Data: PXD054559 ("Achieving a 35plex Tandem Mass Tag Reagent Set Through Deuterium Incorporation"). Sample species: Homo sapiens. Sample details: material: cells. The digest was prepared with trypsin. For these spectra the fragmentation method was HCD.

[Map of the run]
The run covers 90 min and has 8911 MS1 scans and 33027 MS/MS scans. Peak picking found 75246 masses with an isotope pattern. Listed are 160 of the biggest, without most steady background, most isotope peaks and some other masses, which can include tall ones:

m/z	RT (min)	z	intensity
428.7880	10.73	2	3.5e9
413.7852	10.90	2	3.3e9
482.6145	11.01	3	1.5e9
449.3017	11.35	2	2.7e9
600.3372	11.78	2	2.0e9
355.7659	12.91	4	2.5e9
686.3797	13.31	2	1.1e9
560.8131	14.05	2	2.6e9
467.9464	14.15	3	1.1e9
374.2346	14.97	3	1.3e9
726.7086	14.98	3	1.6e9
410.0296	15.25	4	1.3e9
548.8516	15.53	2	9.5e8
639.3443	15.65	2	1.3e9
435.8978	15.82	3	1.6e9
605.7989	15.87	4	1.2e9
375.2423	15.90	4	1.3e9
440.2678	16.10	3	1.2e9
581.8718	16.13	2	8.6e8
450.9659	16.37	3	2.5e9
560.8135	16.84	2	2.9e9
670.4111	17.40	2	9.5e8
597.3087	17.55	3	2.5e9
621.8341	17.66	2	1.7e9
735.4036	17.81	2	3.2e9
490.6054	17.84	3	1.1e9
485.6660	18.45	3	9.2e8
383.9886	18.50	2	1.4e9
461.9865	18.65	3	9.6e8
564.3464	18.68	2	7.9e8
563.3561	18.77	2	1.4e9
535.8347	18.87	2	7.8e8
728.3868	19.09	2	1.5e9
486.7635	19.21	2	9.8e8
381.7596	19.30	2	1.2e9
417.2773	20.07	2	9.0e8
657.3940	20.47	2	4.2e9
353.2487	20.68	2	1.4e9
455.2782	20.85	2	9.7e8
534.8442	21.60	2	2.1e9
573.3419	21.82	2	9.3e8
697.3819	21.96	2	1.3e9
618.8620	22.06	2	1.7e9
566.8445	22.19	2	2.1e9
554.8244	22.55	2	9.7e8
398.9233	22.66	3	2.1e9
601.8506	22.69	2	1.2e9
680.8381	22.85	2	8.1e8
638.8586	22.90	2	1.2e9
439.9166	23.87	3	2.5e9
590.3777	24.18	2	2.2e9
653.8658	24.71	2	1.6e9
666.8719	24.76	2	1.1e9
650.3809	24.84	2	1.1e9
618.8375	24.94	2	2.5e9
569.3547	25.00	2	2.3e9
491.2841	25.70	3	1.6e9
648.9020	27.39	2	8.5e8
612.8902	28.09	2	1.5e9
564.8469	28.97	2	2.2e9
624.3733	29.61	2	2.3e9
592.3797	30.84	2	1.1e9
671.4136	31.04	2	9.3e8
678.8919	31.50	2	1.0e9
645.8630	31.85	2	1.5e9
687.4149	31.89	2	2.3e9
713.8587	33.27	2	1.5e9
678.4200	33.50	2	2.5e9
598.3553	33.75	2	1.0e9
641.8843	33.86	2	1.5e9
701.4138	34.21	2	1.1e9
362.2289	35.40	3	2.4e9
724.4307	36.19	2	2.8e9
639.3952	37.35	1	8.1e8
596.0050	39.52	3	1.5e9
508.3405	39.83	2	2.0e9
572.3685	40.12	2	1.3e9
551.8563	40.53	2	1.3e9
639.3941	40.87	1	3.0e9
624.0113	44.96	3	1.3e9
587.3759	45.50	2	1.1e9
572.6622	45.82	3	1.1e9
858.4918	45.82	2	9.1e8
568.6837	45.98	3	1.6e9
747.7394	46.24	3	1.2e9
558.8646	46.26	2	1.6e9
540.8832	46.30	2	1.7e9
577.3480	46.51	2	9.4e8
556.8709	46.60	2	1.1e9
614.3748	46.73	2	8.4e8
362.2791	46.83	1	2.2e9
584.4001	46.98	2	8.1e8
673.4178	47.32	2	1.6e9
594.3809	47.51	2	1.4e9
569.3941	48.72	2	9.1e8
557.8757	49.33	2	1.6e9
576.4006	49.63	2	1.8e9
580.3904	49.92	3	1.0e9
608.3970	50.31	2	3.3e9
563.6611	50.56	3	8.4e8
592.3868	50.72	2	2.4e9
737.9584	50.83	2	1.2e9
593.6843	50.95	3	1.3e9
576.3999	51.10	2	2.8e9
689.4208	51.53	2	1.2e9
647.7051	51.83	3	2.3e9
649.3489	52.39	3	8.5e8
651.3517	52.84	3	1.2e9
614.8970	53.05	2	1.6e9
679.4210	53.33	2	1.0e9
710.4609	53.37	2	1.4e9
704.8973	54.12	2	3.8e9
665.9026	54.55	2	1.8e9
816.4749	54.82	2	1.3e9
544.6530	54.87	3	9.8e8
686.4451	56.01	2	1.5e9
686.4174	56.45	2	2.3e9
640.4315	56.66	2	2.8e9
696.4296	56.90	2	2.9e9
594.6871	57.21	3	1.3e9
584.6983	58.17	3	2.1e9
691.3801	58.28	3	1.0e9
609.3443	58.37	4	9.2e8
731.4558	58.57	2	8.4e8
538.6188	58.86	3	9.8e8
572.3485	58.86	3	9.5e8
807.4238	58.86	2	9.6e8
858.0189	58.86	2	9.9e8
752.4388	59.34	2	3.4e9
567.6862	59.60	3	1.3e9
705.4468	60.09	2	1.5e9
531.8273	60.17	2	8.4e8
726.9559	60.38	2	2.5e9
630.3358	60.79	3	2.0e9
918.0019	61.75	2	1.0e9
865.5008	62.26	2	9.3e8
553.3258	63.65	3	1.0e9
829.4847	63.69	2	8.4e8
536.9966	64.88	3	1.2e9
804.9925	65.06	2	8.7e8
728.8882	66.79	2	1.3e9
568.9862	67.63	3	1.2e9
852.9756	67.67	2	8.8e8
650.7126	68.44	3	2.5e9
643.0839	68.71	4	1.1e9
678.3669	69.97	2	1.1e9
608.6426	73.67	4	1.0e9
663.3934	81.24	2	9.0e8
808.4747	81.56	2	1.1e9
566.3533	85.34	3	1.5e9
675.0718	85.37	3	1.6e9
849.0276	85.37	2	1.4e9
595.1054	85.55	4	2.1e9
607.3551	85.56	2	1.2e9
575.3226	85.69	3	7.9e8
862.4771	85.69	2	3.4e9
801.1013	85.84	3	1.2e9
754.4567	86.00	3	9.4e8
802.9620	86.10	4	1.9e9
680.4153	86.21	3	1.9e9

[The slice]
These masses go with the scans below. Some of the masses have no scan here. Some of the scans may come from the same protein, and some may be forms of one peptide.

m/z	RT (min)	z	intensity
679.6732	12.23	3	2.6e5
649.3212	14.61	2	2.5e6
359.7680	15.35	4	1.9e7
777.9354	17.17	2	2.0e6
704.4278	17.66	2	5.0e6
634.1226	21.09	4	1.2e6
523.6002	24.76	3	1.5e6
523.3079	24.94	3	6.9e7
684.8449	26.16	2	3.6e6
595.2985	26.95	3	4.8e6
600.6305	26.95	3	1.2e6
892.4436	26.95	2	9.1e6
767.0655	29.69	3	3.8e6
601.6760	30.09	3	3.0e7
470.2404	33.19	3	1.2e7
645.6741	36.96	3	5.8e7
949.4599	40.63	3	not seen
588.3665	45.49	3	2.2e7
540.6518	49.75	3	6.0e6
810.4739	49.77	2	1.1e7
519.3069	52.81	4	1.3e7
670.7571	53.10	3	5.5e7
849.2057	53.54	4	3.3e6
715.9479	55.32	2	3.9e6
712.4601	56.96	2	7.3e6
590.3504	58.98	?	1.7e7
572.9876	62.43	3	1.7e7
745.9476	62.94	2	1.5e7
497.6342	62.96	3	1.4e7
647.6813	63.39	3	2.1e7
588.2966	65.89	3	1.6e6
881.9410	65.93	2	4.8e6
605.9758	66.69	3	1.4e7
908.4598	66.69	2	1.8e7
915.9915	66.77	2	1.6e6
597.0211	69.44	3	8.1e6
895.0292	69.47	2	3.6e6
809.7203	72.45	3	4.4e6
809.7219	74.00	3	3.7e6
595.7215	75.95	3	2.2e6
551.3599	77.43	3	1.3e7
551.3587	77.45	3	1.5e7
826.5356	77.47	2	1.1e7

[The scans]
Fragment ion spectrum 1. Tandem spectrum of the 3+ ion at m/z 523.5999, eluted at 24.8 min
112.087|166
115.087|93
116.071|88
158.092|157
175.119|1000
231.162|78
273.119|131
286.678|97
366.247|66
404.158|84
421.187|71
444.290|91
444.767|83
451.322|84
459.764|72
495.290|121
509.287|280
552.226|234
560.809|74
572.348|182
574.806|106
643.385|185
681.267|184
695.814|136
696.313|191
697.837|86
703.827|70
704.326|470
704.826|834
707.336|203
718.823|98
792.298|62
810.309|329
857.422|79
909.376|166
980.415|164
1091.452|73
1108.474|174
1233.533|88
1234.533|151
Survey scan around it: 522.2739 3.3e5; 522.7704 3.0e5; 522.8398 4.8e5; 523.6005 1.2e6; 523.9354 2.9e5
Assignment: [TMTpro]-RQAVEEMMDR (0.99)
Fragment annotation: {"175.119": "y1", "421.187": "y3", "552.226": "y4", "681.267": "y5", "810.309": "y6", "909.376": "y7", "980.415": "y8", "1108.474": "y9", "231.162": "b1^2", "444.767": "b5^2", "509.287": "b6^2", "574.806": "b7^2", "697.837": "b9^2", "158.092": "y1-NH3", "273.119": "y2-NH3", "404.158": "y3-NH3", "792.298": "y6-H2O", "1091.452": "y9-NH3", "572.348": "b2-NH3", "286.678": "b2-NH3^2", "643.385": "b3-NH3", "112.087": "imm R-NH3"}

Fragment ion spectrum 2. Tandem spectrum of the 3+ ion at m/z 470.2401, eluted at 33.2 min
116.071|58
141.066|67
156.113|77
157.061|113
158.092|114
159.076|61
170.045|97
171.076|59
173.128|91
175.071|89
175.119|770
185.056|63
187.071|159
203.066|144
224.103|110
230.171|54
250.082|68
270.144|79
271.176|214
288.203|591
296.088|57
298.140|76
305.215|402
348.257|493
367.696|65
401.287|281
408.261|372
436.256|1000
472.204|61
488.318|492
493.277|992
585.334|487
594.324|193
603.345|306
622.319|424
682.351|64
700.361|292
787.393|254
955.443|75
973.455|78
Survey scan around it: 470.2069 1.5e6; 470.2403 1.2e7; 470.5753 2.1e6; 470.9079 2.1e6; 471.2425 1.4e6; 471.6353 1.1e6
Assignment: [TMTpro]-MGESD[Dehydrated]DSILR (0.50); or [TMTpro]-MGESDD[Dehydrated]SILR (0.35)
Fragment annotation under the best match: {"175.119": "y1", "288.203": "y2", "401.287": "y3", "488.318": "y4", "603.345": "y5", "700.361": "y6", "787.393": "y7", "973.455": "y9", "436.256": "b1", "493.277": "b2", "622.319": "b3", "158.092": "y1-NH3", "271.176": "y2-NH3", "585.334": "y5-H2O", "682.351": "y6-H2O", "955.443": "y9-H2O", "408.261": "a1", "594.324": "a3", "157.061": "internal SD[Dehydrated]-CO", "159.076": "internal GE-CO", "175.071": "internal DS-CO", "185.056": "internal SD[Dehydrated]", "187.071": "internal GE", "203.066": "internal DS", "305.215": "cleaved tag"}

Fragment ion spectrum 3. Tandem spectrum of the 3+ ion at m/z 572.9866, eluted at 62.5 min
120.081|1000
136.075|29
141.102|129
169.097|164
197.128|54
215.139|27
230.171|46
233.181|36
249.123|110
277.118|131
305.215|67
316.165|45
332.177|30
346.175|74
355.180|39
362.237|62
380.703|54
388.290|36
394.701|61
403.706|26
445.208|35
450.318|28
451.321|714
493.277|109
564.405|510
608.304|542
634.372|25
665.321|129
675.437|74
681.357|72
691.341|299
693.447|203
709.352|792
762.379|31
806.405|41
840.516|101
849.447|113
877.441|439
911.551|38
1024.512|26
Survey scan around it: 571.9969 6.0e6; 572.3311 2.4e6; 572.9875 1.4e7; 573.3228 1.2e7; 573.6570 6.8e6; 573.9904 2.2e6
Assignment: [TMTpro]-GMDTPAFELK[TMTpro] (0.99)
Fragment annotation: {"451.321": "y1", "564.405": "y2", "693.447": "y3", "840.516": "y4", "911.551": "y5", "362.237": "b1", "493.277": "b2", "608.304": "b3", "709.352": "b4", "806.405": "b5", "877.441": "b6", "1024.512": "b7", "675.437": "y3-H2O", "691.341": "b4-H2O", "681.357": "a4", "849.447": "a6", "141.102": "internal PA-CO", "169.097": "internal PA", "249.123": "internal FE-CO", "277.118": "internal FE", "316.165": "internal PAF", "445.208": "internal PAFE", "120.081": "imm F", "305.215": "cleaved tag"}

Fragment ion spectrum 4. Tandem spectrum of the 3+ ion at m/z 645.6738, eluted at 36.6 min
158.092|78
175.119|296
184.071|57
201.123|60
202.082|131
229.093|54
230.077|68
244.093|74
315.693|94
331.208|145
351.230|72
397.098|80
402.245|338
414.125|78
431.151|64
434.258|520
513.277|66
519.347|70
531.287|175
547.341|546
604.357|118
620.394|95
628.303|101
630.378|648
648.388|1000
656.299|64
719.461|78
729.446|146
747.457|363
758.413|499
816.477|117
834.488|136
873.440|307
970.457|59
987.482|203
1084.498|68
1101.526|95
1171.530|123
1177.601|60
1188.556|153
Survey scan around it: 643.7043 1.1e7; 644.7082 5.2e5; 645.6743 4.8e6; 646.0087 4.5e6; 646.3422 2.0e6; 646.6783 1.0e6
Assignment: [TMTpro]-ELTVSNNDINEAGVR (0.99)
Fragment annotation: {"175.119": "y1", "331.208": "y3", "402.245": "y4", "531.287": "y5", "758.413": "y7", "873.440": "y8", "987.482": "y9", "1101.526": "y10", "1188.556": "y11", "434.258": "b1", "547.341": "b2", "648.388": "b3", "747.457": "b4", "834.488": "b5", "1177.601": "b8", "158.092": "y1-NH3", "513.277": "y5-H2O", "628.303": "y6-NH3", "970.457": "y9-NH3", "1084.498": "y10-NH3", "1171.530": "y11-NH3", "630.378": "b3-H2O", "729.446": "b4-H2O", "816.477": "b5-H2O", "519.347": "a2", "620.394": "a3", "719.461": "a4", "184.071": "internal SN-H2O", "201.123": "internal TV", "202.082": "internal SN", "229.093": "internal NN", "230.077": "internal ND", "244.093": "internal NE", "431.151": "internal SNND"}

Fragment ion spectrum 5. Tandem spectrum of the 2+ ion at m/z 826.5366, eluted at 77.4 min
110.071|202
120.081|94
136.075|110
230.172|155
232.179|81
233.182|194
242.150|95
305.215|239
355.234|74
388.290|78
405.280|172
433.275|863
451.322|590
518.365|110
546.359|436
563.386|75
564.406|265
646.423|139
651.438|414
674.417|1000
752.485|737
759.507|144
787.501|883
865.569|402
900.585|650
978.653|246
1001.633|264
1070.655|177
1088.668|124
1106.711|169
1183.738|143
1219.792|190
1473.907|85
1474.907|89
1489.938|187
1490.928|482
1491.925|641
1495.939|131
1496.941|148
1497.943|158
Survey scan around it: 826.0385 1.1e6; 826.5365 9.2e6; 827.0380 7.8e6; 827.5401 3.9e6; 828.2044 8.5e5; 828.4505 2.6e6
Assignment: [TMTpro]-QLQLITSLK[TMTpro] (0.99)
Fragment annotation: {"451.322": "y1", "564.406": "y2", "651.438": "y3", "752.485": "y4", "865.569": "y5", "978.653": "y6", "1106.711": "y7", "1219.792": "y8", "433.275": "b1", "546.359": "b2", "674.417": "b3", "787.501": "b4", "900.585": "b5", "1001.633": "b6", "1088.668": "b7", "1070.655": "b7-H2O", "1183.738": "b8-H2O", "405.280": "a1", "518.365": "a2", "646.423": "a3", "759.507": "a4", "242.150": "internal LQ", "355.234": "internal LQL", "305.215": "cleaved tag"}

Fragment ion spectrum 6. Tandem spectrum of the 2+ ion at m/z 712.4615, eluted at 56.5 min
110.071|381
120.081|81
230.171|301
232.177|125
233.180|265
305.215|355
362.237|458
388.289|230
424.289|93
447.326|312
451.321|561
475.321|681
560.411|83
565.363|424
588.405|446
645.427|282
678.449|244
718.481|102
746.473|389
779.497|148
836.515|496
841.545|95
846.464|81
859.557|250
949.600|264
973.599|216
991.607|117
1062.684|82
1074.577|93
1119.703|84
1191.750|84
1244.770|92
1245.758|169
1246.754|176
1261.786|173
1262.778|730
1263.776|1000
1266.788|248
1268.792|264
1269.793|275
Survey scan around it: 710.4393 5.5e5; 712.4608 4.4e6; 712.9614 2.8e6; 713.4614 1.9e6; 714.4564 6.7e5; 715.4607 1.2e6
Assignment: [TMTpro]-GILGTLNK[TMTpro] (0.99)
Fragment annotation: {"451.321": "y1", "565.363": "y2", "678.449": "y3", "779.497": "y4", "836.515": "y5", "949.600": "y6", "1062.684": "y7", "362.237": "b1", "475.321": "b2", "588.405": "b3", "645.427": "b4", "746.473": "b5", "859.557": "b6", "973.599": "b7", "841.545": "b6-H2O", "447.326": "a2", "560.411": "a3", "718.481": "a5", "305.215": "cleaved tag"}

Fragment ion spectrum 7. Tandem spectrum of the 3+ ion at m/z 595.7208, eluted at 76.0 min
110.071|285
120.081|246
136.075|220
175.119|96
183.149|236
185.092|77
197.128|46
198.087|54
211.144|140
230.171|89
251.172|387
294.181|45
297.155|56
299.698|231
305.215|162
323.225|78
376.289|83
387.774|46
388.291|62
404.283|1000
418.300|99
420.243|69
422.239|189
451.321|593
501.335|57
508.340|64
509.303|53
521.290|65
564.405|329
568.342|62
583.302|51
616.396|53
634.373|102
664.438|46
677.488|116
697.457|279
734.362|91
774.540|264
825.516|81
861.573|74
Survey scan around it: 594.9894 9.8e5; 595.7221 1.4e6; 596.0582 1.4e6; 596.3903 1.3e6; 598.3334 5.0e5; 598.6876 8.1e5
Assignment: [TMTpro]-VPPVQVSPLIK[TMTpro] (0.99)
Fragment annotation: {"451.321": "y1", "564.405": "y2", "677.488": "y3", "774.540": "y4", "387.774": "y4^2", "861.573": "y5", "404.283": "b1", "501.335": "b2", "697.457": "b4", "825.516": "b5", "376.289": "a1", "183.149": "internal PL-CO", "185.092": "internal SP", "197.128": "internal PV", "211.144": "internal PL", "294.181": "internal PPV", "422.239": "internal PPVQ", "305.215": "cleaved tag"}

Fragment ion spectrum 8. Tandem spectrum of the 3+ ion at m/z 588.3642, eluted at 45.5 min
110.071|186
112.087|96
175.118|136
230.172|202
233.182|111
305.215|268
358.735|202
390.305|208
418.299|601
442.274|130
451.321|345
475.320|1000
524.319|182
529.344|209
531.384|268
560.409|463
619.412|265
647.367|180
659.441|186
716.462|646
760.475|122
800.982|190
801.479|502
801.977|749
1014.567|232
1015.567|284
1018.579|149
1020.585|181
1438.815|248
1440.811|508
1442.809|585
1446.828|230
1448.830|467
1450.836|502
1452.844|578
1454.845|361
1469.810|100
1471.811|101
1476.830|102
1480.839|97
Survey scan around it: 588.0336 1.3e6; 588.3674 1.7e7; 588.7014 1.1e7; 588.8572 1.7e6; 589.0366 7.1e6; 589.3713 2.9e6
Assignment: [TMTpro]-LIQTMRPPAK[TMTpro] (0.99)
Fragment annotation: {"451.321": "y1", "619.412": "y3", "716.462": "y4", "358.735": "y4^2", "418.299": "b1", "531.384": "b2", "659.441": "b3", "524.319": "b6^2", "390.305": "a1", "112.087": "imm R-NH3", "305.215": "cleaved tag"}

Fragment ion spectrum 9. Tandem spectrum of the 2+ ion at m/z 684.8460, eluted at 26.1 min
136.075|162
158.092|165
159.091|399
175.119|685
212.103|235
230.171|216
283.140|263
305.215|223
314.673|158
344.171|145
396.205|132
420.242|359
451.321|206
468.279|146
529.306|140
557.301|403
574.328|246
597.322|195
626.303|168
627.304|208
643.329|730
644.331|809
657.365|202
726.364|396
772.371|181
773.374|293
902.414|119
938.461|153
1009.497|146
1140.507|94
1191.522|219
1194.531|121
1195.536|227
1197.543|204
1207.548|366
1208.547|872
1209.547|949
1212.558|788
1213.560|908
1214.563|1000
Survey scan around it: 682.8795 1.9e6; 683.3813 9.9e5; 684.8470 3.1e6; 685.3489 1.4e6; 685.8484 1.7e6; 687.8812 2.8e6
Assignment: [TMTpro]-YEEPNAWR (0.99)
Fragment annotation: {"175.119": "y1", "643.329": "y5", "772.371": "y6", "468.279": "b1", "597.322": "b2", "726.364": "b3", "158.092": "y1-NH3", "344.171": "y2-NH3", "626.303": "y5-NH3", "283.140": "internal PNA", "136.075": "imm Y", "159.091": "imm W", "305.215": "cleaved tag"}

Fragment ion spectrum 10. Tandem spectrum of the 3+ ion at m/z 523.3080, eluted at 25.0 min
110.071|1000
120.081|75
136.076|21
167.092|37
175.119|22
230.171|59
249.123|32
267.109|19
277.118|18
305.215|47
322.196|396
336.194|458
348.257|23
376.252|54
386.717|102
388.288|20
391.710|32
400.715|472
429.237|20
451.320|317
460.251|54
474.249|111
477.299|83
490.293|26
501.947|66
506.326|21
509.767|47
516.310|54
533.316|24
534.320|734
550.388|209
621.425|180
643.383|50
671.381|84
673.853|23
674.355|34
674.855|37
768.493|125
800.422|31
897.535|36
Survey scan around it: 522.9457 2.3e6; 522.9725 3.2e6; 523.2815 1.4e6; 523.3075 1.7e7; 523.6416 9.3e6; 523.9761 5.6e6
Assignment: [TMTpro]-ATGHEFAVK[TMTpro] (0.99)
Fragment annotation: {"451.320": "y1", "550.388": "y2", "621.425": "y3", "768.493": "y4", "897.535": "y5", "376.252": "b1", "477.299": "b2", "534.320": "b3", "671.381": "b4", "336.194": "b4^2", "800.422": "b5", "400.715": "b5^2", "474.249": "b6^2", "509.767": "b7^2", "516.310": "b3-H2O", "391.710": "b5-H2O^2", "348.257": "a1", "506.326": "a3", "643.383": "a4", "249.123": "internal EF-CO", "267.109": "internal HE", "277.118": "internal EF", "110.071": "imm H", "120.081": "imm F", "305.215": "cleaved tag"}

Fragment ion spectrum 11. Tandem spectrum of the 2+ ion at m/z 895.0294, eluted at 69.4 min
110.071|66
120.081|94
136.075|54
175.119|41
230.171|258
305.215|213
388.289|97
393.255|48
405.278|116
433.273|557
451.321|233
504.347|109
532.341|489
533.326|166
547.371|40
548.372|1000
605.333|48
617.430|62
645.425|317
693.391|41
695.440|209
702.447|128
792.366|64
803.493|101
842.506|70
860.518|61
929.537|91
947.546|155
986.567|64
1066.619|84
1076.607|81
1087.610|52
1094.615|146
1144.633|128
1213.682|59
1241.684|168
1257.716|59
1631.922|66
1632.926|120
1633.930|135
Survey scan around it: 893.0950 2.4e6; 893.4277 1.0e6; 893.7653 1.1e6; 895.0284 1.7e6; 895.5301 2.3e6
Assignment: [TMTpro]-QVIGTGSFFPK[TMTpro] (0.99)
Fragment annotation: {"451.321": "y1", "548.372": "y2", "695.440": "y3", "842.506": "y4", "929.537": "y5", "986.567": "y6", "1087.610": "y7", "1144.633": "y8", "1257.716": "y9", "433.273": "b1", "532.341": "b2", "645.425": "b3", "702.447": "b4", "803.493": "b5", "860.518": "b6", "947.546": "b7", "1094.615": "b8", "1241.684": "b9", "1076.607": "b8-H2O", "405.278": "a1", "504.347": "a2", "617.430": "a3", "1066.619": "a8", "1213.682": "a9", "120.081": "imm F", "305.215": "cleaved tag"}

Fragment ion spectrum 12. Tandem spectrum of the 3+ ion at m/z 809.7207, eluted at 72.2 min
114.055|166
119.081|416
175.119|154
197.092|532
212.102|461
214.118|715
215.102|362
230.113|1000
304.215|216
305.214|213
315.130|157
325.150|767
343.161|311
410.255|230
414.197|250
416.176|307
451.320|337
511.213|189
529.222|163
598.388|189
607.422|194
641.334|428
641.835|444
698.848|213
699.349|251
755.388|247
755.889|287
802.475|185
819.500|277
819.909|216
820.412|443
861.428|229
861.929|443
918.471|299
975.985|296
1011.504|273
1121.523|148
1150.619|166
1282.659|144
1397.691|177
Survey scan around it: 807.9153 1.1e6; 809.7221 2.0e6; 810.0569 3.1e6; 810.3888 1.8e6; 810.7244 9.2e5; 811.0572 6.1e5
Assignment: [Acetyl]-ATQADLM[Oxidation]ELDMAMEPDRK[TMTpro] (0.99)
Fragment annotation: {"451.320": "y1", "607.422": "y2", "304.215": "y2^2", "819.500": "y4", "410.255": "y4^2", "1150.619": "y7", "641.334": "y8^2", "698.848": "y9^2", "755.388": "y10^2", "819.909": "y11^2", "114.055": "b1", "215.102": "b2", "343.161": "b3", "414.197": "b4", "529.222": "b5", "802.475": "y4-NH3", "197.092": "b2-H2O", "325.150": "b3-H2O", "511.213": "b5-H2O", "212.102": "internal TQ-H2O", "230.113": "internal TQ", "315.130": "internal QAD", "416.176": "internal TQAD", "305.214": "cleaved tag", "641.835": "y8^2 iso1", "699.349": "y9^2 iso1", "755.889": "y10^2 iso1"}

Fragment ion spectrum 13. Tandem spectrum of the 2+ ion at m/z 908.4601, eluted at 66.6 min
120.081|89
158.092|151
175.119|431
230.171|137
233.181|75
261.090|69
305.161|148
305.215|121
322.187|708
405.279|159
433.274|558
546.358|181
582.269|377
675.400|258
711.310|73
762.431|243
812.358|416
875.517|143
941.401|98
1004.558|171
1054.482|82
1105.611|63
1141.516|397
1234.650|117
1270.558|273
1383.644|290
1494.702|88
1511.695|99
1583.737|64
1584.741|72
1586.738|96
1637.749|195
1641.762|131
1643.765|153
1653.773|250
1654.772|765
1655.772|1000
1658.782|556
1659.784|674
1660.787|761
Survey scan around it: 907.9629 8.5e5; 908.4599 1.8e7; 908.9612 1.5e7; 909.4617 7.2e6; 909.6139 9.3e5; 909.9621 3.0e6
Assignment: [TMTpro]-QIESLETEMEFR (0.99)
Fragment annotation: {"175.119": "y1", "322.187": "y2", "582.269": "y4", "711.310": "y5", "812.358": "y6", "941.401": "y7", "1054.482": "y8", "1141.516": "y9", "1270.558": "y10", "1383.644": "y11", "433.274": "b1", "546.358": "b2", "675.400": "b3", "762.431": "b4", "875.517": "b5", "1004.558": "b6", "1105.611": "b7", "1234.650": "b8", "158.092": "y1-NH3", "305.161": "y2-NH3", "405.279": "a1", "261.090": "internal EM", "120.081": "imm F", "305.215": "cleaved tag"}

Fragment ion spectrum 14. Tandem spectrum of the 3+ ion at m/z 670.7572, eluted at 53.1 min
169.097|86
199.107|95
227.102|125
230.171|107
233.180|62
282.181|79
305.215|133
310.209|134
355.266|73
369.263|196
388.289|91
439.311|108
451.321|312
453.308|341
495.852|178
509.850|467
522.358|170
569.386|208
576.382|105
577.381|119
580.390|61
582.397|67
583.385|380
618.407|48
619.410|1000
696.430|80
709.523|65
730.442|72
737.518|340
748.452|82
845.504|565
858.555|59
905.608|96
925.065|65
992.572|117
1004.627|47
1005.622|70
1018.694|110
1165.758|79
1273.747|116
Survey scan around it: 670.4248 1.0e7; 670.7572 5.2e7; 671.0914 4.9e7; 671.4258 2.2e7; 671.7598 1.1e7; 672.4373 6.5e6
Assignment: [TMTpro]-K[TMTpro]PALFPEPAK[TMTpro] (0.99)
Fragment annotation: {"451.321": "y1", "522.358": "y2", "619.410": "y3", "310.209": "y3^2", "748.452": "y4", "845.504": "y5", "992.572": "y6", "1273.747": "y9", "737.518": "b1", "369.263": "b1^2", "905.608": "b3", "453.308": "b3^2", "1018.694": "b4", "509.850": "b4^2", "1165.758": "b5", "583.385": "b5^2", "696.430": "b7^2", "730.442": "y4-H2O", "709.523": "a1", "169.097": "internal PA", "199.107": "internal PE-CO", "227.102": "internal PE", "282.181": "internal PAL", "305.215": "cleaved tag"}

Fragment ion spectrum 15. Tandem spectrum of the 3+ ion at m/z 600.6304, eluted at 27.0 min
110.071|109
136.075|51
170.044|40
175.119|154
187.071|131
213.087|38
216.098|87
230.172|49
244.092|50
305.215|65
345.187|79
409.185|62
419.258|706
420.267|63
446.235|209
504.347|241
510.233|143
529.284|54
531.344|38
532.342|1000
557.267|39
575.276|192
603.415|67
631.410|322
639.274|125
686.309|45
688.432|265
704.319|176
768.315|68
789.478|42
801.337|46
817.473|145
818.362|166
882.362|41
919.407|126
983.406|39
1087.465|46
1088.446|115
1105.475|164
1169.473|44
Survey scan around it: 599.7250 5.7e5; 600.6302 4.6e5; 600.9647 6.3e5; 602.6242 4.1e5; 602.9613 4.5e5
Assignment: [TMTpro]-NLVGETNEETSM[Oxidation]R (0.99)
Fragment annotation: {"175.119": "y1", "409.185": "y3", "510.233": "y4", "639.274": "y5", "768.315": "y6", "882.362": "y7", "983.406": "y8", "1169.473": "y10", "419.258": "b1", "532.342": "b2", "631.410": "b3", "688.432": "b4", "817.473": "b5", "345.187": "y3-CH4SO", "446.235": "y4-CH4SO", "575.276": "y5-CH4SO", "704.319": "y6-CH4SO", "818.362": "y7-CH4SO", "919.407": "y8-CH4SO", "1105.475": "y10-CH4SO", "504.347": "a2", "603.415": "a3", "789.478": "a5", "187.071": "internal GE", "216.098": "internal TN", "244.092": "internal NE", "305.215": "cleaved tag"}

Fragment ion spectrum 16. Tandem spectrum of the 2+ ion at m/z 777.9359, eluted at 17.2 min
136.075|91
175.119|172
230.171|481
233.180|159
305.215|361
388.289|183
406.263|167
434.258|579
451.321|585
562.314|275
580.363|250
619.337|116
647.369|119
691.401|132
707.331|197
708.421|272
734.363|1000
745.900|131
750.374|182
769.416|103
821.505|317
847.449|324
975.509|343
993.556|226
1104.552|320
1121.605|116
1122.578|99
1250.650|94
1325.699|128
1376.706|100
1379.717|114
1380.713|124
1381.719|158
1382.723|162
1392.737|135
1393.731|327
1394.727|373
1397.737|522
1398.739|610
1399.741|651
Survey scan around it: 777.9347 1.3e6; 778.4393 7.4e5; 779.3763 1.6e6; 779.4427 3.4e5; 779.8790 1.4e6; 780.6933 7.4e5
Assignment: [TMTpro]-EQGDLQEK[TMTpro] (0.99)
Fragment annotation: {"451.321": "y1", "580.363": "y2", "708.421": "y3", "821.505": "y4", "993.556": "y6", "1121.605": "y7", "434.258": "b1", "562.314": "b2", "619.337": "b3", "734.363": "b4", "847.449": "b5", "975.509": "b6", "1104.552": "b7", "691.401": "y3-NH3", "406.263": "a1", "769.416": "precursor-NH3^2", "305.215": "cleaved tag"}

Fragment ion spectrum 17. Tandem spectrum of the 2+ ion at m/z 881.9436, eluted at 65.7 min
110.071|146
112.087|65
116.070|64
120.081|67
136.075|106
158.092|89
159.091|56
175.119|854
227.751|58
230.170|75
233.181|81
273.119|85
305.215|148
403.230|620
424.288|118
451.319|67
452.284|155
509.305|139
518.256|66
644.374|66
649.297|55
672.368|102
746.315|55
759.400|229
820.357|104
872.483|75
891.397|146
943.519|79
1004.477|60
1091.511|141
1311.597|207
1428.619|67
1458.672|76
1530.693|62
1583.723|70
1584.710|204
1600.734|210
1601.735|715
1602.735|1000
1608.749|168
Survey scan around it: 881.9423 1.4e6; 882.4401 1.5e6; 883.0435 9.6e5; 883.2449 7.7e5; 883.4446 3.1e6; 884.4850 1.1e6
Assignment: [TMTpro]-FGYSIAGNMDLDR (0.99)
Fragment annotation: {"175.119": "y1", "403.230": "y3", "518.256": "y4", "649.297": "y5", "820.357": "y7", "891.397": "y8", "1004.477": "y9", "1091.511": "y10", "1311.597": "y12", "452.284": "b1", "509.305": "b2", "672.368": "b3", "759.400": "b4", "872.483": "b5", "943.519": "b6", "158.092": "y1-NH3", "273.119": "y2-NH3", "746.315": "y6-NH3", "424.288": "a1", "644.374": "a3", "112.087": "imm R-NH3", "120.081": "imm F", "136.075": "imm Y", "305.215": "cleaved tag"}

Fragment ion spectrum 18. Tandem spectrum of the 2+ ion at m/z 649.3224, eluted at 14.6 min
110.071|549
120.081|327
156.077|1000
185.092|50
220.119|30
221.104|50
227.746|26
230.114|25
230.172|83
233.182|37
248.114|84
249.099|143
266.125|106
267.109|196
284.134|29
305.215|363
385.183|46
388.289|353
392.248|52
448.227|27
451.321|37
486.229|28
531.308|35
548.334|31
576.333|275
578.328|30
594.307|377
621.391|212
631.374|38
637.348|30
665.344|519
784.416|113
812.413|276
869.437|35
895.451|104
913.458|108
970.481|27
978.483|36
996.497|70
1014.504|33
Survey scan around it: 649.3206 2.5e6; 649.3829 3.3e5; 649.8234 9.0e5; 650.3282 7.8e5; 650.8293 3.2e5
Assignment: [TMTpro]-SSDAFTTQH (0.99)
Fragment annotation: {"156.077": "y1", "284.134": "y2", "385.183": "y3", "486.229": "y4", "392.248": "b1", "594.307": "b3", "665.344": "b4", "812.413": "b5", "913.458": "b6", "1014.504": "b7", "266.125": "y2-H2O", "267.109": "y2-NH3", "895.451": "b6-H2O", "996.497": "b7-H2O", "637.348": "a4", "784.416": "a5", "230.114": "internal TQ", "110.071": "imm H", "120.081": "imm F", "305.215": "cleaved tag"}

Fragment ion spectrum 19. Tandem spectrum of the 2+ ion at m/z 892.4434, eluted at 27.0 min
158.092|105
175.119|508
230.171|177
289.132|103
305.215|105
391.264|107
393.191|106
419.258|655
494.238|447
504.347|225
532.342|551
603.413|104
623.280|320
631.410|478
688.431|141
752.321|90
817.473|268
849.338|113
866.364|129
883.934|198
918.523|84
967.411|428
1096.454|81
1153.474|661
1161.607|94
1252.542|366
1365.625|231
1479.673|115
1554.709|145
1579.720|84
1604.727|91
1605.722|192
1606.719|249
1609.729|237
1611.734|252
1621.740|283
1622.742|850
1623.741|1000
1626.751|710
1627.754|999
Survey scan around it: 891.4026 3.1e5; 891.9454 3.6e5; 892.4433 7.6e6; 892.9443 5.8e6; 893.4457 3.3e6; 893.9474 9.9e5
Relative to scan 15, the neutral mass is about 16.00 Da lighter. Shared peaks include that scan's b1, b2, b3, b4, b5 and y1. Moved by the same mass: that scan's y3 to 393.191, y4 to 494.238, y5 to 623.280, y6 to 752.321, y7 to 866.364.
Assignment: [TMTpro]-NLVGETNEETSMR (0.99)
Fragment annotation: {"175.119": "y1", "393.191": "y3", "494.238": "y4", "623.280": "y5", "752.321": "y6", "866.364": "y7", "967.411": "y8", "1096.454": "y9", "1153.474": "y10", "1252.542": "y11", "1365.625": "y12", "419.258": "b1", "532.342": "b2", "631.410": "b3", "688.431": "b4", "817.473": "b5", "918.523": "b6", "1161.607": "b8", "158.092": "y1-NH3", "289.132": "y2-NH3", "849.338": "y7-NH3", "391.264": "a1", "504.347": "a2", "603.413": "a3", "883.934": "precursor-NH3^2", "305.215": "cleaved tag"}

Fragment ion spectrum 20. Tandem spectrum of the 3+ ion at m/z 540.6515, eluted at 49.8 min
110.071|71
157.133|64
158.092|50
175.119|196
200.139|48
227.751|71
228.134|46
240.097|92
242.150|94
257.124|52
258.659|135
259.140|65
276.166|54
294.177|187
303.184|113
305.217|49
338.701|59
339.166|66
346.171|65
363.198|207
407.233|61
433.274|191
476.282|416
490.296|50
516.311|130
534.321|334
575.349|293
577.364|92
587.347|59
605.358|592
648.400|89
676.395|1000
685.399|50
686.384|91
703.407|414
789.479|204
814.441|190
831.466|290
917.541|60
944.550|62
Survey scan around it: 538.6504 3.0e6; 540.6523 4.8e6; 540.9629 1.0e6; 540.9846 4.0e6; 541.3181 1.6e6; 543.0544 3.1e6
Assignment: [TMTpro]-QTAALQQVLSTR (0.99)
Fragment annotation: {"175.119": "y1", "276.166": "y2", "363.198": "y3", "476.282": "y4", "575.349": "y5", "703.407": "y6", "831.466": "y7", "944.550": "y8", "433.274": "b1", "534.321": "b2", "605.358": "b3", "676.395": "b4", "789.479": "b5", "917.541": "b6", "158.092": "y1-NH3", "259.140": "y2-NH3", "346.171": "y3-NH3", "685.399": "y6-H2O", "686.384": "y6-NH3", "814.441": "y7-NH3", "407.233": "y7-H2O^2", "516.311": "b2-H2O", "587.347": "b3-H2O", "577.364": "a3", "648.400": "a4", "200.139": "internal QV-CO", "228.134": "internal QV", "242.150": "internal LQ", "257.124": "internal QQ", "305.217": "cleaved tag"}

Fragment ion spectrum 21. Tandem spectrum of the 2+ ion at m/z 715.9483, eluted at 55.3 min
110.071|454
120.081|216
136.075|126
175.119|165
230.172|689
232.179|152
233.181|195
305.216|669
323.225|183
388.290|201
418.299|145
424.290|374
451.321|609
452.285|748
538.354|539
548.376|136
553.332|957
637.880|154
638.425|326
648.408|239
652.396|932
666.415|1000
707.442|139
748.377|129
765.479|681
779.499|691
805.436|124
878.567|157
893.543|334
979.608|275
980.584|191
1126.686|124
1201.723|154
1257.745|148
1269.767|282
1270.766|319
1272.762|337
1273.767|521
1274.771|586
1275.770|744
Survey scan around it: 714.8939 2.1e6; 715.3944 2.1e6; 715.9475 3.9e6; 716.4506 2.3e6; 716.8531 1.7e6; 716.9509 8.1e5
Assignment: [TMTpro]-FTIINSK[TMTpro] (0.99)
Fragment annotation: {"451.321": "y1", "538.354": "y2", "652.396": "y3", "765.479": "y4", "878.567": "y5", "979.608": "y6", "452.285": "b1", "553.332": "b2", "666.415": "b3", "779.499": "b4", "893.543": "b5", "980.584": "b6", "648.408": "b3-H2O", "424.290": "a1", "638.425": "a3", "707.442": "precursor-NH3^2", "120.081": "imm F", "305.216": "cleaved tag"}

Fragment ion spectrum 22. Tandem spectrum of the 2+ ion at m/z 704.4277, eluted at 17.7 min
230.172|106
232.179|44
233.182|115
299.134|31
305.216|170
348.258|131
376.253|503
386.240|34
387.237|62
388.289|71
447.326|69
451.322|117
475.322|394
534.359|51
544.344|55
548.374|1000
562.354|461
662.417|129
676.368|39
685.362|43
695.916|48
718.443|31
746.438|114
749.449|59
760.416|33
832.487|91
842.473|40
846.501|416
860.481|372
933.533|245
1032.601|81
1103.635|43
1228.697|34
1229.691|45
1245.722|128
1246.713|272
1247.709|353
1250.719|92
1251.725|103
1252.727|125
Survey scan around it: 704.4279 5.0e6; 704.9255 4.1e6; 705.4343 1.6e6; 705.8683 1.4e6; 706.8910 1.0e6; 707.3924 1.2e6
Assignment: [TMTpro]-AVSPSNPK[TMTpro] (0.99)
Fragment annotation: {"451.322": "y1", "548.374": "y2", "662.417": "y3", "749.449": "y4", "846.501": "y5", "933.533": "y6", "1032.601": "y7", "376.253": "b1", "475.322": "b2", "562.354": "b3", "746.438": "b5", "860.481": "b6", "544.344": "b3-H2O", "842.473": "b6-H2O", "348.258": "a1", "447.326": "a2", "534.359": "a3", "718.443": "a5", "832.487": "a6", "695.916": "precursor-NH3^2", "299.134": "internal PSN", "305.216": "cleaved tag"}

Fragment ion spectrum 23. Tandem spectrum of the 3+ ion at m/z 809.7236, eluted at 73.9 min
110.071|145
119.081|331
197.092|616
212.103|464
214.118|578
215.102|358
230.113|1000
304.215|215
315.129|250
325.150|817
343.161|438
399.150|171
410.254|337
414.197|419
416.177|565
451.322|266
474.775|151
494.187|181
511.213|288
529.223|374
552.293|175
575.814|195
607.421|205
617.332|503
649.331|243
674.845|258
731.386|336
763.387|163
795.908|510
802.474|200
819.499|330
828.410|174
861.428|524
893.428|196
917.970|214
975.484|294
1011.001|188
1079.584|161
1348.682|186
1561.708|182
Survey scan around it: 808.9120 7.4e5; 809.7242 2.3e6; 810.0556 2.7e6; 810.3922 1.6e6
The same precursor as scan 12, but 2 min later. A modification may sit on another residue here, which would move the fragments between the two sites. Recurring here: that scan's b3, b4, b5, y1, y2, y2^2, y4 and y4^2.
Assignment: [Acetyl]-ATQADLMELDM[Oxidation]AMEPDRK[TMTpro] (0.98)
Fragment annotation: {"451.322": "y1", "607.421": "y2", "304.215": "y2^2", "819.499": "y4", "410.254": "y4^2", "474.775": "y5^2", "1079.584": "y6", "575.814": "y7^2", "649.331": "y8^2", "763.387": "y10^2", "893.428": "y12^2", "215.102": "b2", "343.161": "b3", "414.197": "b4", "529.223": "b5", "802.474": "y4-NH3", "617.332": "y8-CH4SO^2", "1348.682": "y9-CH4SO", "731.386": "y10-CH4SO^2", "861.428": "y12-CH4SO^2", "197.092": "b2-H2O", "325.150": "b3-H2O", "511.213": "b5-H2O", "212.103": "internal TQ-H2O", "230.113": "internal TQ", "315.129": "internal QAD", "416.177": "internal TQAD"}

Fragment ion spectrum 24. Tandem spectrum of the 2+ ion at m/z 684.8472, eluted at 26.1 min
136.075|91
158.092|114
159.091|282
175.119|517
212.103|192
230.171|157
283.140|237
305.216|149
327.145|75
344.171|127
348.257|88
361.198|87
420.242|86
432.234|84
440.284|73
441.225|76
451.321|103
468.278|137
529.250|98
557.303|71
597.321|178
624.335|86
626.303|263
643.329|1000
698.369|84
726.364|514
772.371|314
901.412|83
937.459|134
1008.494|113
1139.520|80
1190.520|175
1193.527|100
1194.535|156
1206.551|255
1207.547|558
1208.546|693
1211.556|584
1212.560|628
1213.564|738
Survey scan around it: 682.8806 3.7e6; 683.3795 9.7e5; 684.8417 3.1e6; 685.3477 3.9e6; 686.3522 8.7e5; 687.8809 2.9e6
Same precursor as scan 9 and at about the same time. The peaks in common include that scan's b1, b2, b3, y1, y5 and y6.
Assignment: [TMTpro]-YEEPNAWR (0.99)
Fragment annotation: {"175.119": "y1", "361.198": "y2", "432.234": "y3", "643.329": "y5", "772.371": "y6", "901.412": "y7", "468.278": "b1", "597.321": "b2", "726.364": "b3", "937.459": "b5", "1008.494": "b6", "158.092": "y1-NH3", "344.171": "y2-NH3", "529.250": "y4-NH3", "626.303": "y5-NH3", "440.284": "a1", "698.369": "a3", "212.103": "internal PN", "283.140": "internal PNA", "136.075": "imm Y", "159.091": "imm W", "305.216": "cleaved tag"}

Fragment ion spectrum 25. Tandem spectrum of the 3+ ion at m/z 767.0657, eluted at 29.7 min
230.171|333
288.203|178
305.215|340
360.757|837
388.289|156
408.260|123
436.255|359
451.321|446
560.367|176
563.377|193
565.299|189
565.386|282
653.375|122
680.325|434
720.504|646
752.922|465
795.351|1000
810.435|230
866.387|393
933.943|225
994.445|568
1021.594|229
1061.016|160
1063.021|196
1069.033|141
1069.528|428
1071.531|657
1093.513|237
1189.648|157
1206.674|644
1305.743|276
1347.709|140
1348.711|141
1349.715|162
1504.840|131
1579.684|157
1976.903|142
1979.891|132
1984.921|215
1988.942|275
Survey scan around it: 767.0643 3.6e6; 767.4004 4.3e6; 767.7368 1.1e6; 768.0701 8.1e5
Assignment: [TMTpro]-MEDDAQVGQGEDLRK[TMTpro] (0.99)
Fragment annotation: {"451.321": "y1", "720.504": "y3", "360.757": "y3^2", "1021.594": "y6", "1206.674": "y8", "1305.743": "y9", "653.375": "y9^2", "1504.840": "y11", "752.922": "y11^2", "810.435": "y12^2", "436.255": "b1", "565.299": "b2", "680.325": "b3", "795.351": "b4", "866.387": "b5", "994.445": "b6", "1093.513": "b7", "1579.684": "b12", "1189.648": "y8-NH3", "408.260": "a1", "305.215": "cleaved tag"}

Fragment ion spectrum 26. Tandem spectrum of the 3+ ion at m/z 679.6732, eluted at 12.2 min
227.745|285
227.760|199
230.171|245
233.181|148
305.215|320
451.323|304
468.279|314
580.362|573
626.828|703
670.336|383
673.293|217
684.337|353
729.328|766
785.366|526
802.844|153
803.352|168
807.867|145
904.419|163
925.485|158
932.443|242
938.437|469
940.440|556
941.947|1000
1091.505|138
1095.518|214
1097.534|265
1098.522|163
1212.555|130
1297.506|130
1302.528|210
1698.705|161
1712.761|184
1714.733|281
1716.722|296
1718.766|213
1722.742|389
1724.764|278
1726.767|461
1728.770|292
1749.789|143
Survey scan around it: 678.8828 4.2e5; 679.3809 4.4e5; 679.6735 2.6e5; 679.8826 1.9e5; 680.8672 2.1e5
Assignment: [TMTpro]-YSDDGNRETDEK[TMTpro] (0.99)
Fragment annotation: {"451.323": "y1", "580.362": "y2", "925.485": "y5", "626.828": "y8^2", "684.337": "y9^2", "468.279": "b1", "670.336": "b3", "785.366": "b4", "729.328": "b10^2", "1095.518": "b7-NH3", "305.215": "cleaved tag"}

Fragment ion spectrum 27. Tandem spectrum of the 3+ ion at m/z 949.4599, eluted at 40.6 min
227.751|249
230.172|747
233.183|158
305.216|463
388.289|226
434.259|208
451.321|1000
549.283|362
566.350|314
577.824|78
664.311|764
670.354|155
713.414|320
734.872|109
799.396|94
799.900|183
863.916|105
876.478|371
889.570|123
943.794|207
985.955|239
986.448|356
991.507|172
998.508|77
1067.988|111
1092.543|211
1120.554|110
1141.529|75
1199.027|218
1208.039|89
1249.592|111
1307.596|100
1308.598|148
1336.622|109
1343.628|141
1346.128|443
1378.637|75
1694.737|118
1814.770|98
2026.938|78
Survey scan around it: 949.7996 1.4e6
Assignment: [TMTpro]-EDDGK[TMTpro]GEEEEEDYFDK[TMTpro] (0.99)
Fragment annotation: {"451.321": "y1", "566.350": "y2", "713.414": "y3", "876.478": "y4", "991.507": "y5", "1120.554": "y6", "1249.592": "y7", "1378.637": "y8", "434.259": "b1", "549.283": "b2", "664.311": "b3", "670.354": "b7^2", "734.872": "b8^2", "799.396": "b9^2", "863.916": "b10^2", "985.955": "b12^2", "943.794": "precursor-NH3^3", "305.216": "cleaved tag", "986.448": "b12^2 iso1"}

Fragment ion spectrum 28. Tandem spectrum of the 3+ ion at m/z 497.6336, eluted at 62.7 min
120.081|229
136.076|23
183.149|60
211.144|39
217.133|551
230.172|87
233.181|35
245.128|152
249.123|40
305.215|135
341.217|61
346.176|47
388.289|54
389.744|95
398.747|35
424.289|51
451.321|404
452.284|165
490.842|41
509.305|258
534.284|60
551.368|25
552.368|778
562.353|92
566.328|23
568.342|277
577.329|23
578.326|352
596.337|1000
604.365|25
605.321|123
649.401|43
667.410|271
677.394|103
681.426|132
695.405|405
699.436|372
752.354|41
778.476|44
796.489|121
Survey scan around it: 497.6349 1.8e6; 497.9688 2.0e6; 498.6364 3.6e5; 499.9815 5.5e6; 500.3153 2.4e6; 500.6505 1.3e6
Assignment: [TMTpro]-FGSVPFTK[TMTpro] (0.99)
Fragment annotation: {"451.321": "y1", "552.368": "y2", "699.436": "y3", "796.489": "y4", "398.747": "y4^2", "452.284": "b1", "509.305": "b2", "596.337": "b3", "695.405": "b4", "681.426": "y3-H2O", "341.217": "y3-H2O^2", "778.476": "y4-H2O", "389.744": "y4-H2O^2", "578.326": "b3-H2O", "677.394": "b4-H2O", "424.289": "a1", "568.342": "a3", "667.410": "a4", "217.133": "internal PF-CO", "245.128": "internal PF", "249.123": "internal FT", "346.176": "internal PFT", "120.081": "imm F", "305.215": "cleaved tag"}

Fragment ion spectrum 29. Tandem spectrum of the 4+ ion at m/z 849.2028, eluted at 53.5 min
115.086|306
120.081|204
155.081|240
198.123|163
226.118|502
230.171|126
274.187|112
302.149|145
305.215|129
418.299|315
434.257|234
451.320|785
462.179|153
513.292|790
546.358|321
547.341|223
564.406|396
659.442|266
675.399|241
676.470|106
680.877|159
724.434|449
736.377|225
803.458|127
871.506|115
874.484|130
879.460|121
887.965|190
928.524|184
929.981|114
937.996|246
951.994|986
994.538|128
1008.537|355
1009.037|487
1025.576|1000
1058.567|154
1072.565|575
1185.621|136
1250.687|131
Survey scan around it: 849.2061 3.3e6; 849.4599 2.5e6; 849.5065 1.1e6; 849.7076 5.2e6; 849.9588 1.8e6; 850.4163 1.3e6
Assignment: [TMTpro]-ELQQAQTTRPESTQIQPQPGFC[Carbamidomethyl]IK[TMTpro] (0.90)
Fragment annotation: {"451.320": "y1", "564.406": "y2", "724.434": "y3", "871.506": "y4", "928.524": "y5", "1025.576": "y6", "513.292": "y6^2", "1250.687": "y8", "434.257": "b1", "547.341": "b2", "675.399": "b3", "803.458": "b4", "680.877": "b9^2", "887.965": "b13^2", "951.994": "b14^2", "1008.537": "b15^2", "1072.565": "b16^2", "879.460": "b13-NH3^2", "155.081": "internal PG", "198.123": "internal QP-CO", "226.118": "internal QP", "302.149": "internal PGF", "462.179": "internal PGFC[Carbamidomethyl]", "120.081": "imm F", "305.215": "cleaved tag", "1009.037": "b15^2 iso1"}

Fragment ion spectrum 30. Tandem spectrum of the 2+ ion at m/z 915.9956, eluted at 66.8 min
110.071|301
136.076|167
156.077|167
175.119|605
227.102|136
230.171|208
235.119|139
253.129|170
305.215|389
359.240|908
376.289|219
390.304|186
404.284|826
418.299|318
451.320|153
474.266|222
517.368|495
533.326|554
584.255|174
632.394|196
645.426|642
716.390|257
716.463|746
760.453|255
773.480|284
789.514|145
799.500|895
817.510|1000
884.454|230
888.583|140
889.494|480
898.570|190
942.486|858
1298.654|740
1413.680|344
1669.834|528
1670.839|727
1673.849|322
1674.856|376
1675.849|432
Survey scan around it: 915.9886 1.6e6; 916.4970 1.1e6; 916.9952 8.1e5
Assignment: [TMTpro]-IDVQEPELEDLAR (0.99)
Fragment annotation: {"175.119": "y1", "359.240": "y3", "474.266": "y4", "716.390": "y6", "942.486": "y8", "1298.654": "y11", "1413.680": "y12", "418.299": "b1", "533.326": "b2", "632.394": "b3", "760.453": "b4", "889.494": "b5", "390.304": "a1", "584.255": "internal PELED", "305.215": "cleaved tag"}

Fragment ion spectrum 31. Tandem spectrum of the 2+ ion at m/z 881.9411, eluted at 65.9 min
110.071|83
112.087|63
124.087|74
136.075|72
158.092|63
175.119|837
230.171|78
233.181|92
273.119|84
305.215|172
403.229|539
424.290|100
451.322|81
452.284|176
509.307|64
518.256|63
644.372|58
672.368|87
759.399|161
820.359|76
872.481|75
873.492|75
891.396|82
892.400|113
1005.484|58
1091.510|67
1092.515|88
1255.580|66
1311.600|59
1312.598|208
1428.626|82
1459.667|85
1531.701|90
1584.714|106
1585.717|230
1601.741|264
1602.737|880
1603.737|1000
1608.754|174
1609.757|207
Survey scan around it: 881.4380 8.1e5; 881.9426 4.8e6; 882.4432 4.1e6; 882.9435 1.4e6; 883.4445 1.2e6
The same precursor as scan 17 and at about the same time. The peaks in common include scan 17's b5, y1, y3, y4, y7, y8, y10 and y12.
Assignment: [TMTpro]-FGYSIAGNMDLDR (0.99)
Fragment annotation: {"175.119": "y1", "403.229": "y3", "518.256": "y4", "820.359": "y7", "891.396": "y8", "1091.510": "y10", "1311.600": "y12", "452.284": "b1", "509.307": "b2", "672.368": "b3", "759.399": "b4", "872.481": "b5", "158.092": "y1-NH3", "273.119": "y2-NH3", "424.290": "a1", "644.372": "a3", "112.087": "imm R-NH3", "136.075": "imm Y", "305.215": "cleaved tag", "1092.515": "y10 iso1"}

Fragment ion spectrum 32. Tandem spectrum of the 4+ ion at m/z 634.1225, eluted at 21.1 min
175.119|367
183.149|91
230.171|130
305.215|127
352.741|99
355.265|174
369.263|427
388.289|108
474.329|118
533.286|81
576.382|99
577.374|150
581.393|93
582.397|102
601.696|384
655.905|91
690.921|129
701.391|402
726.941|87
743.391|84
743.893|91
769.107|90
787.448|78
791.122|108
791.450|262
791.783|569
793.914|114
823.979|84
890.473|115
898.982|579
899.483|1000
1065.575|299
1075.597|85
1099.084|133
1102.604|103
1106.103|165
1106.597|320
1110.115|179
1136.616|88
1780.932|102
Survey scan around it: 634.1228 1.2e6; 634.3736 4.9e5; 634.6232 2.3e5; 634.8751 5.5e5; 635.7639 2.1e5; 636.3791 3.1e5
Assignment: [TMTpro]-K[TMTpro]PLTSSSAAPQRPISTQR (0.90)
Fragment annotation: {"175.119": "y1", "701.391": "y6", "743.391": "y14^2", "793.914": "y15^2", "898.982": "y17^2", "369.263": "b1^2", "474.329": "b3^2", "690.921": "b8^2", "1065.575": "y9-NH3", "1136.616": "y10-NH3", "890.473": "y17-NH3^2", "305.215": "cleaved tag", "743.893": "y14^2 iso1", "899.483": "y17^2 iso1"}

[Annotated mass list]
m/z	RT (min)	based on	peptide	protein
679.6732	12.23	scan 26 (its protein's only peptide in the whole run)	[TMTpro]-YSDDGNRETDEK[TMTpro]	RELCH (rests on one peptide)
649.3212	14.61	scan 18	[TMTpro]-SSDAFTTQH	KIF4A (or a close relative)
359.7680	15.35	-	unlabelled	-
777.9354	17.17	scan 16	[TMTpro]-EQGDLQEK[TMTpro]	PCNT
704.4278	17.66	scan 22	[TMTpro]-AVSPSNPK[TMTpro]	MAP7
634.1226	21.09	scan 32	[TMTpro]-K[TMTpro]PLTSSSAAPQRPISTQR	MAPRE1
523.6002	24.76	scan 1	[TMTpro]-RQAVEEMMDR	SHTN1
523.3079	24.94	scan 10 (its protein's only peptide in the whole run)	[TMTpro]-ATGHEFAVK[TMTpro]	PHKG2 (rests on one peptide)
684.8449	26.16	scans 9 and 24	[TMTpro]-YEEPNAWR	DHX8
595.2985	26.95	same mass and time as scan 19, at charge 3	[TMTpro]-NLVGETNEETSMR	DHX8
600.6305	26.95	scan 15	[TMTpro]-NLVGETNEETSM[Oxidation]R	DHX8
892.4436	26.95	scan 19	[TMTpro]-NLVGETNEETSMR	DHX8
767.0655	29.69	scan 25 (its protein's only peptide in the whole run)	[TMTpro]-MEDDAQVGQGEDLRK[TMTpro]	HECA (rests on one peptide)
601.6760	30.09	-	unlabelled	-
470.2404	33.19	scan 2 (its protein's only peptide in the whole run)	[TMTpro]-MGESD[Dehydrated]DSILR (site uncertain)	RPS21 (rests on one peptide)
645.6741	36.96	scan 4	[TMTpro]-ELTVSNNDINEAGVR	RNH1
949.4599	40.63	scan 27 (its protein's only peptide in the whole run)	[TMTpro]-EDDGK[TMTpro]GEEEEEDYFDK[TMTpro]	ZNF106 (rests on one peptide)
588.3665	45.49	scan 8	[TMTpro]-LIQTMRPPAK[TMTpro]	DHX8
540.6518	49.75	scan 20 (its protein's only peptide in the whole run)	[TMTpro]-QTAALQQVLSTR	MED16 (rests on one peptide)
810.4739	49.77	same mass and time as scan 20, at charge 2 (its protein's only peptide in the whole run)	[TMTpro]-QTAALQQVLSTR	MED16 (rests on one peptide)
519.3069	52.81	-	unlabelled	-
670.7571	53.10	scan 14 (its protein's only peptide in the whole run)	[TMTpro]-K[TMTpro]PALFPEPAK[TMTpro]	CHAMP1 (rests on one peptide)
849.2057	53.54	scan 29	[TMTpro]-ELQQAQTTRPESTQIQPQPGFC[Carbamidomethyl]IK[TMTpro]	PIH1D1
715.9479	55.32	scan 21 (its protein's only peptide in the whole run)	[TMTpro]-FTIINSK[TMTpro]	EMB (rests on one peptide)
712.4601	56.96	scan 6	[TMTpro]-GILGTLNK[TMTpro]	SHTN1
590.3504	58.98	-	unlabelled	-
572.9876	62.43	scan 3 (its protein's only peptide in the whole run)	[TMTpro]-GMDTPAFELK[TMTpro]	HARS2 (rests on one peptide)
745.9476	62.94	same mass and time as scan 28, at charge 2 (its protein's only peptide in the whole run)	[TMTpro]-FGSVPFTK[TMTpro]	EXOC7 (rests on one peptide)
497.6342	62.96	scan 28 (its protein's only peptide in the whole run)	[TMTpro]-FGSVPFTK[TMTpro]	EXOC7 (rests on one peptide)
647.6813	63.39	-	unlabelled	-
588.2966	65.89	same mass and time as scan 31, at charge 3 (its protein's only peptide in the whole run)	[TMTpro]-FGYSIAGNMDLDR	ITGA6 (rests on one peptide)
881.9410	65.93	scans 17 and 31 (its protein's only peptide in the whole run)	[TMTpro]-FGYSIAGNMDLDR	ITGA6 (rests on one peptide)
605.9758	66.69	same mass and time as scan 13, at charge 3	[TMTpro]-QIESLETEMEFR	KIF4A
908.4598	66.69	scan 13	[TMTpro]-QIESLETEMEFR	KIF4A
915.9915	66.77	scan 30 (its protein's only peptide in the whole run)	[TMTpro]-IDVQEPELEDLAR	RGPD3 (or a close relative) (rests on one peptide)
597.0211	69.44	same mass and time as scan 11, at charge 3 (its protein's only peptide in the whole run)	[TMTpro]-QVIGTGSFFPK[TMTpro]	FHL1 (rests on one peptide)
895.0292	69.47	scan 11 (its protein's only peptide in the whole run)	[TMTpro]-QVIGTGSFFPK[TMTpro]	FHL1 (rests on one peptide)
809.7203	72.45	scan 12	[Acetyl]-ATQADLM[Oxidation]ELDMAMEPDRK[TMTpro]	CTNNB1
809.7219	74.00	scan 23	[Acetyl]-ATQADLMELDM[Oxidation]AMEPDRK[TMTpro]	CTNNB1
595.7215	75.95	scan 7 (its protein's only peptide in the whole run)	[TMTpro]-VPPVQVSPLIK[TMTpro]	ATP5ME (rests on one peptide)
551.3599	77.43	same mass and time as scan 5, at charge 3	[TMTpro]-QLQLITSLK[TMTpro]	SHTN1
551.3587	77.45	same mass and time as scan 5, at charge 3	[TMTpro]-QLQLITSLK[TMTpro]	SHTN1
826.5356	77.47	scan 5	[TMTpro]-QLQLITSLK[TMTpro]	SHTN1

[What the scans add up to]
- Scans 1, 5 and 6: 3 peptides of Shootin-1 (SHTN1, A0MZ66). These scans cover residues 9-17, 407-416 and 451-458 of its 631 residues.
- Scans 8, 9, 15, 19 and 24: 3 peptides of ATP-dependent RNA helicase DHX8 (DHX8, Q14562). These scans cover residues 88-97, 353-365 and 1205-1212 of its 1220 residues.
- Scans 13 and 18: 2 peptides of Chromosome-associated kinesin KIF4A (KIF4A, O95239). These scans cover residues 507-515 and 819-830 of its 1232 residues. 1 of the peptides could also come from a close relative.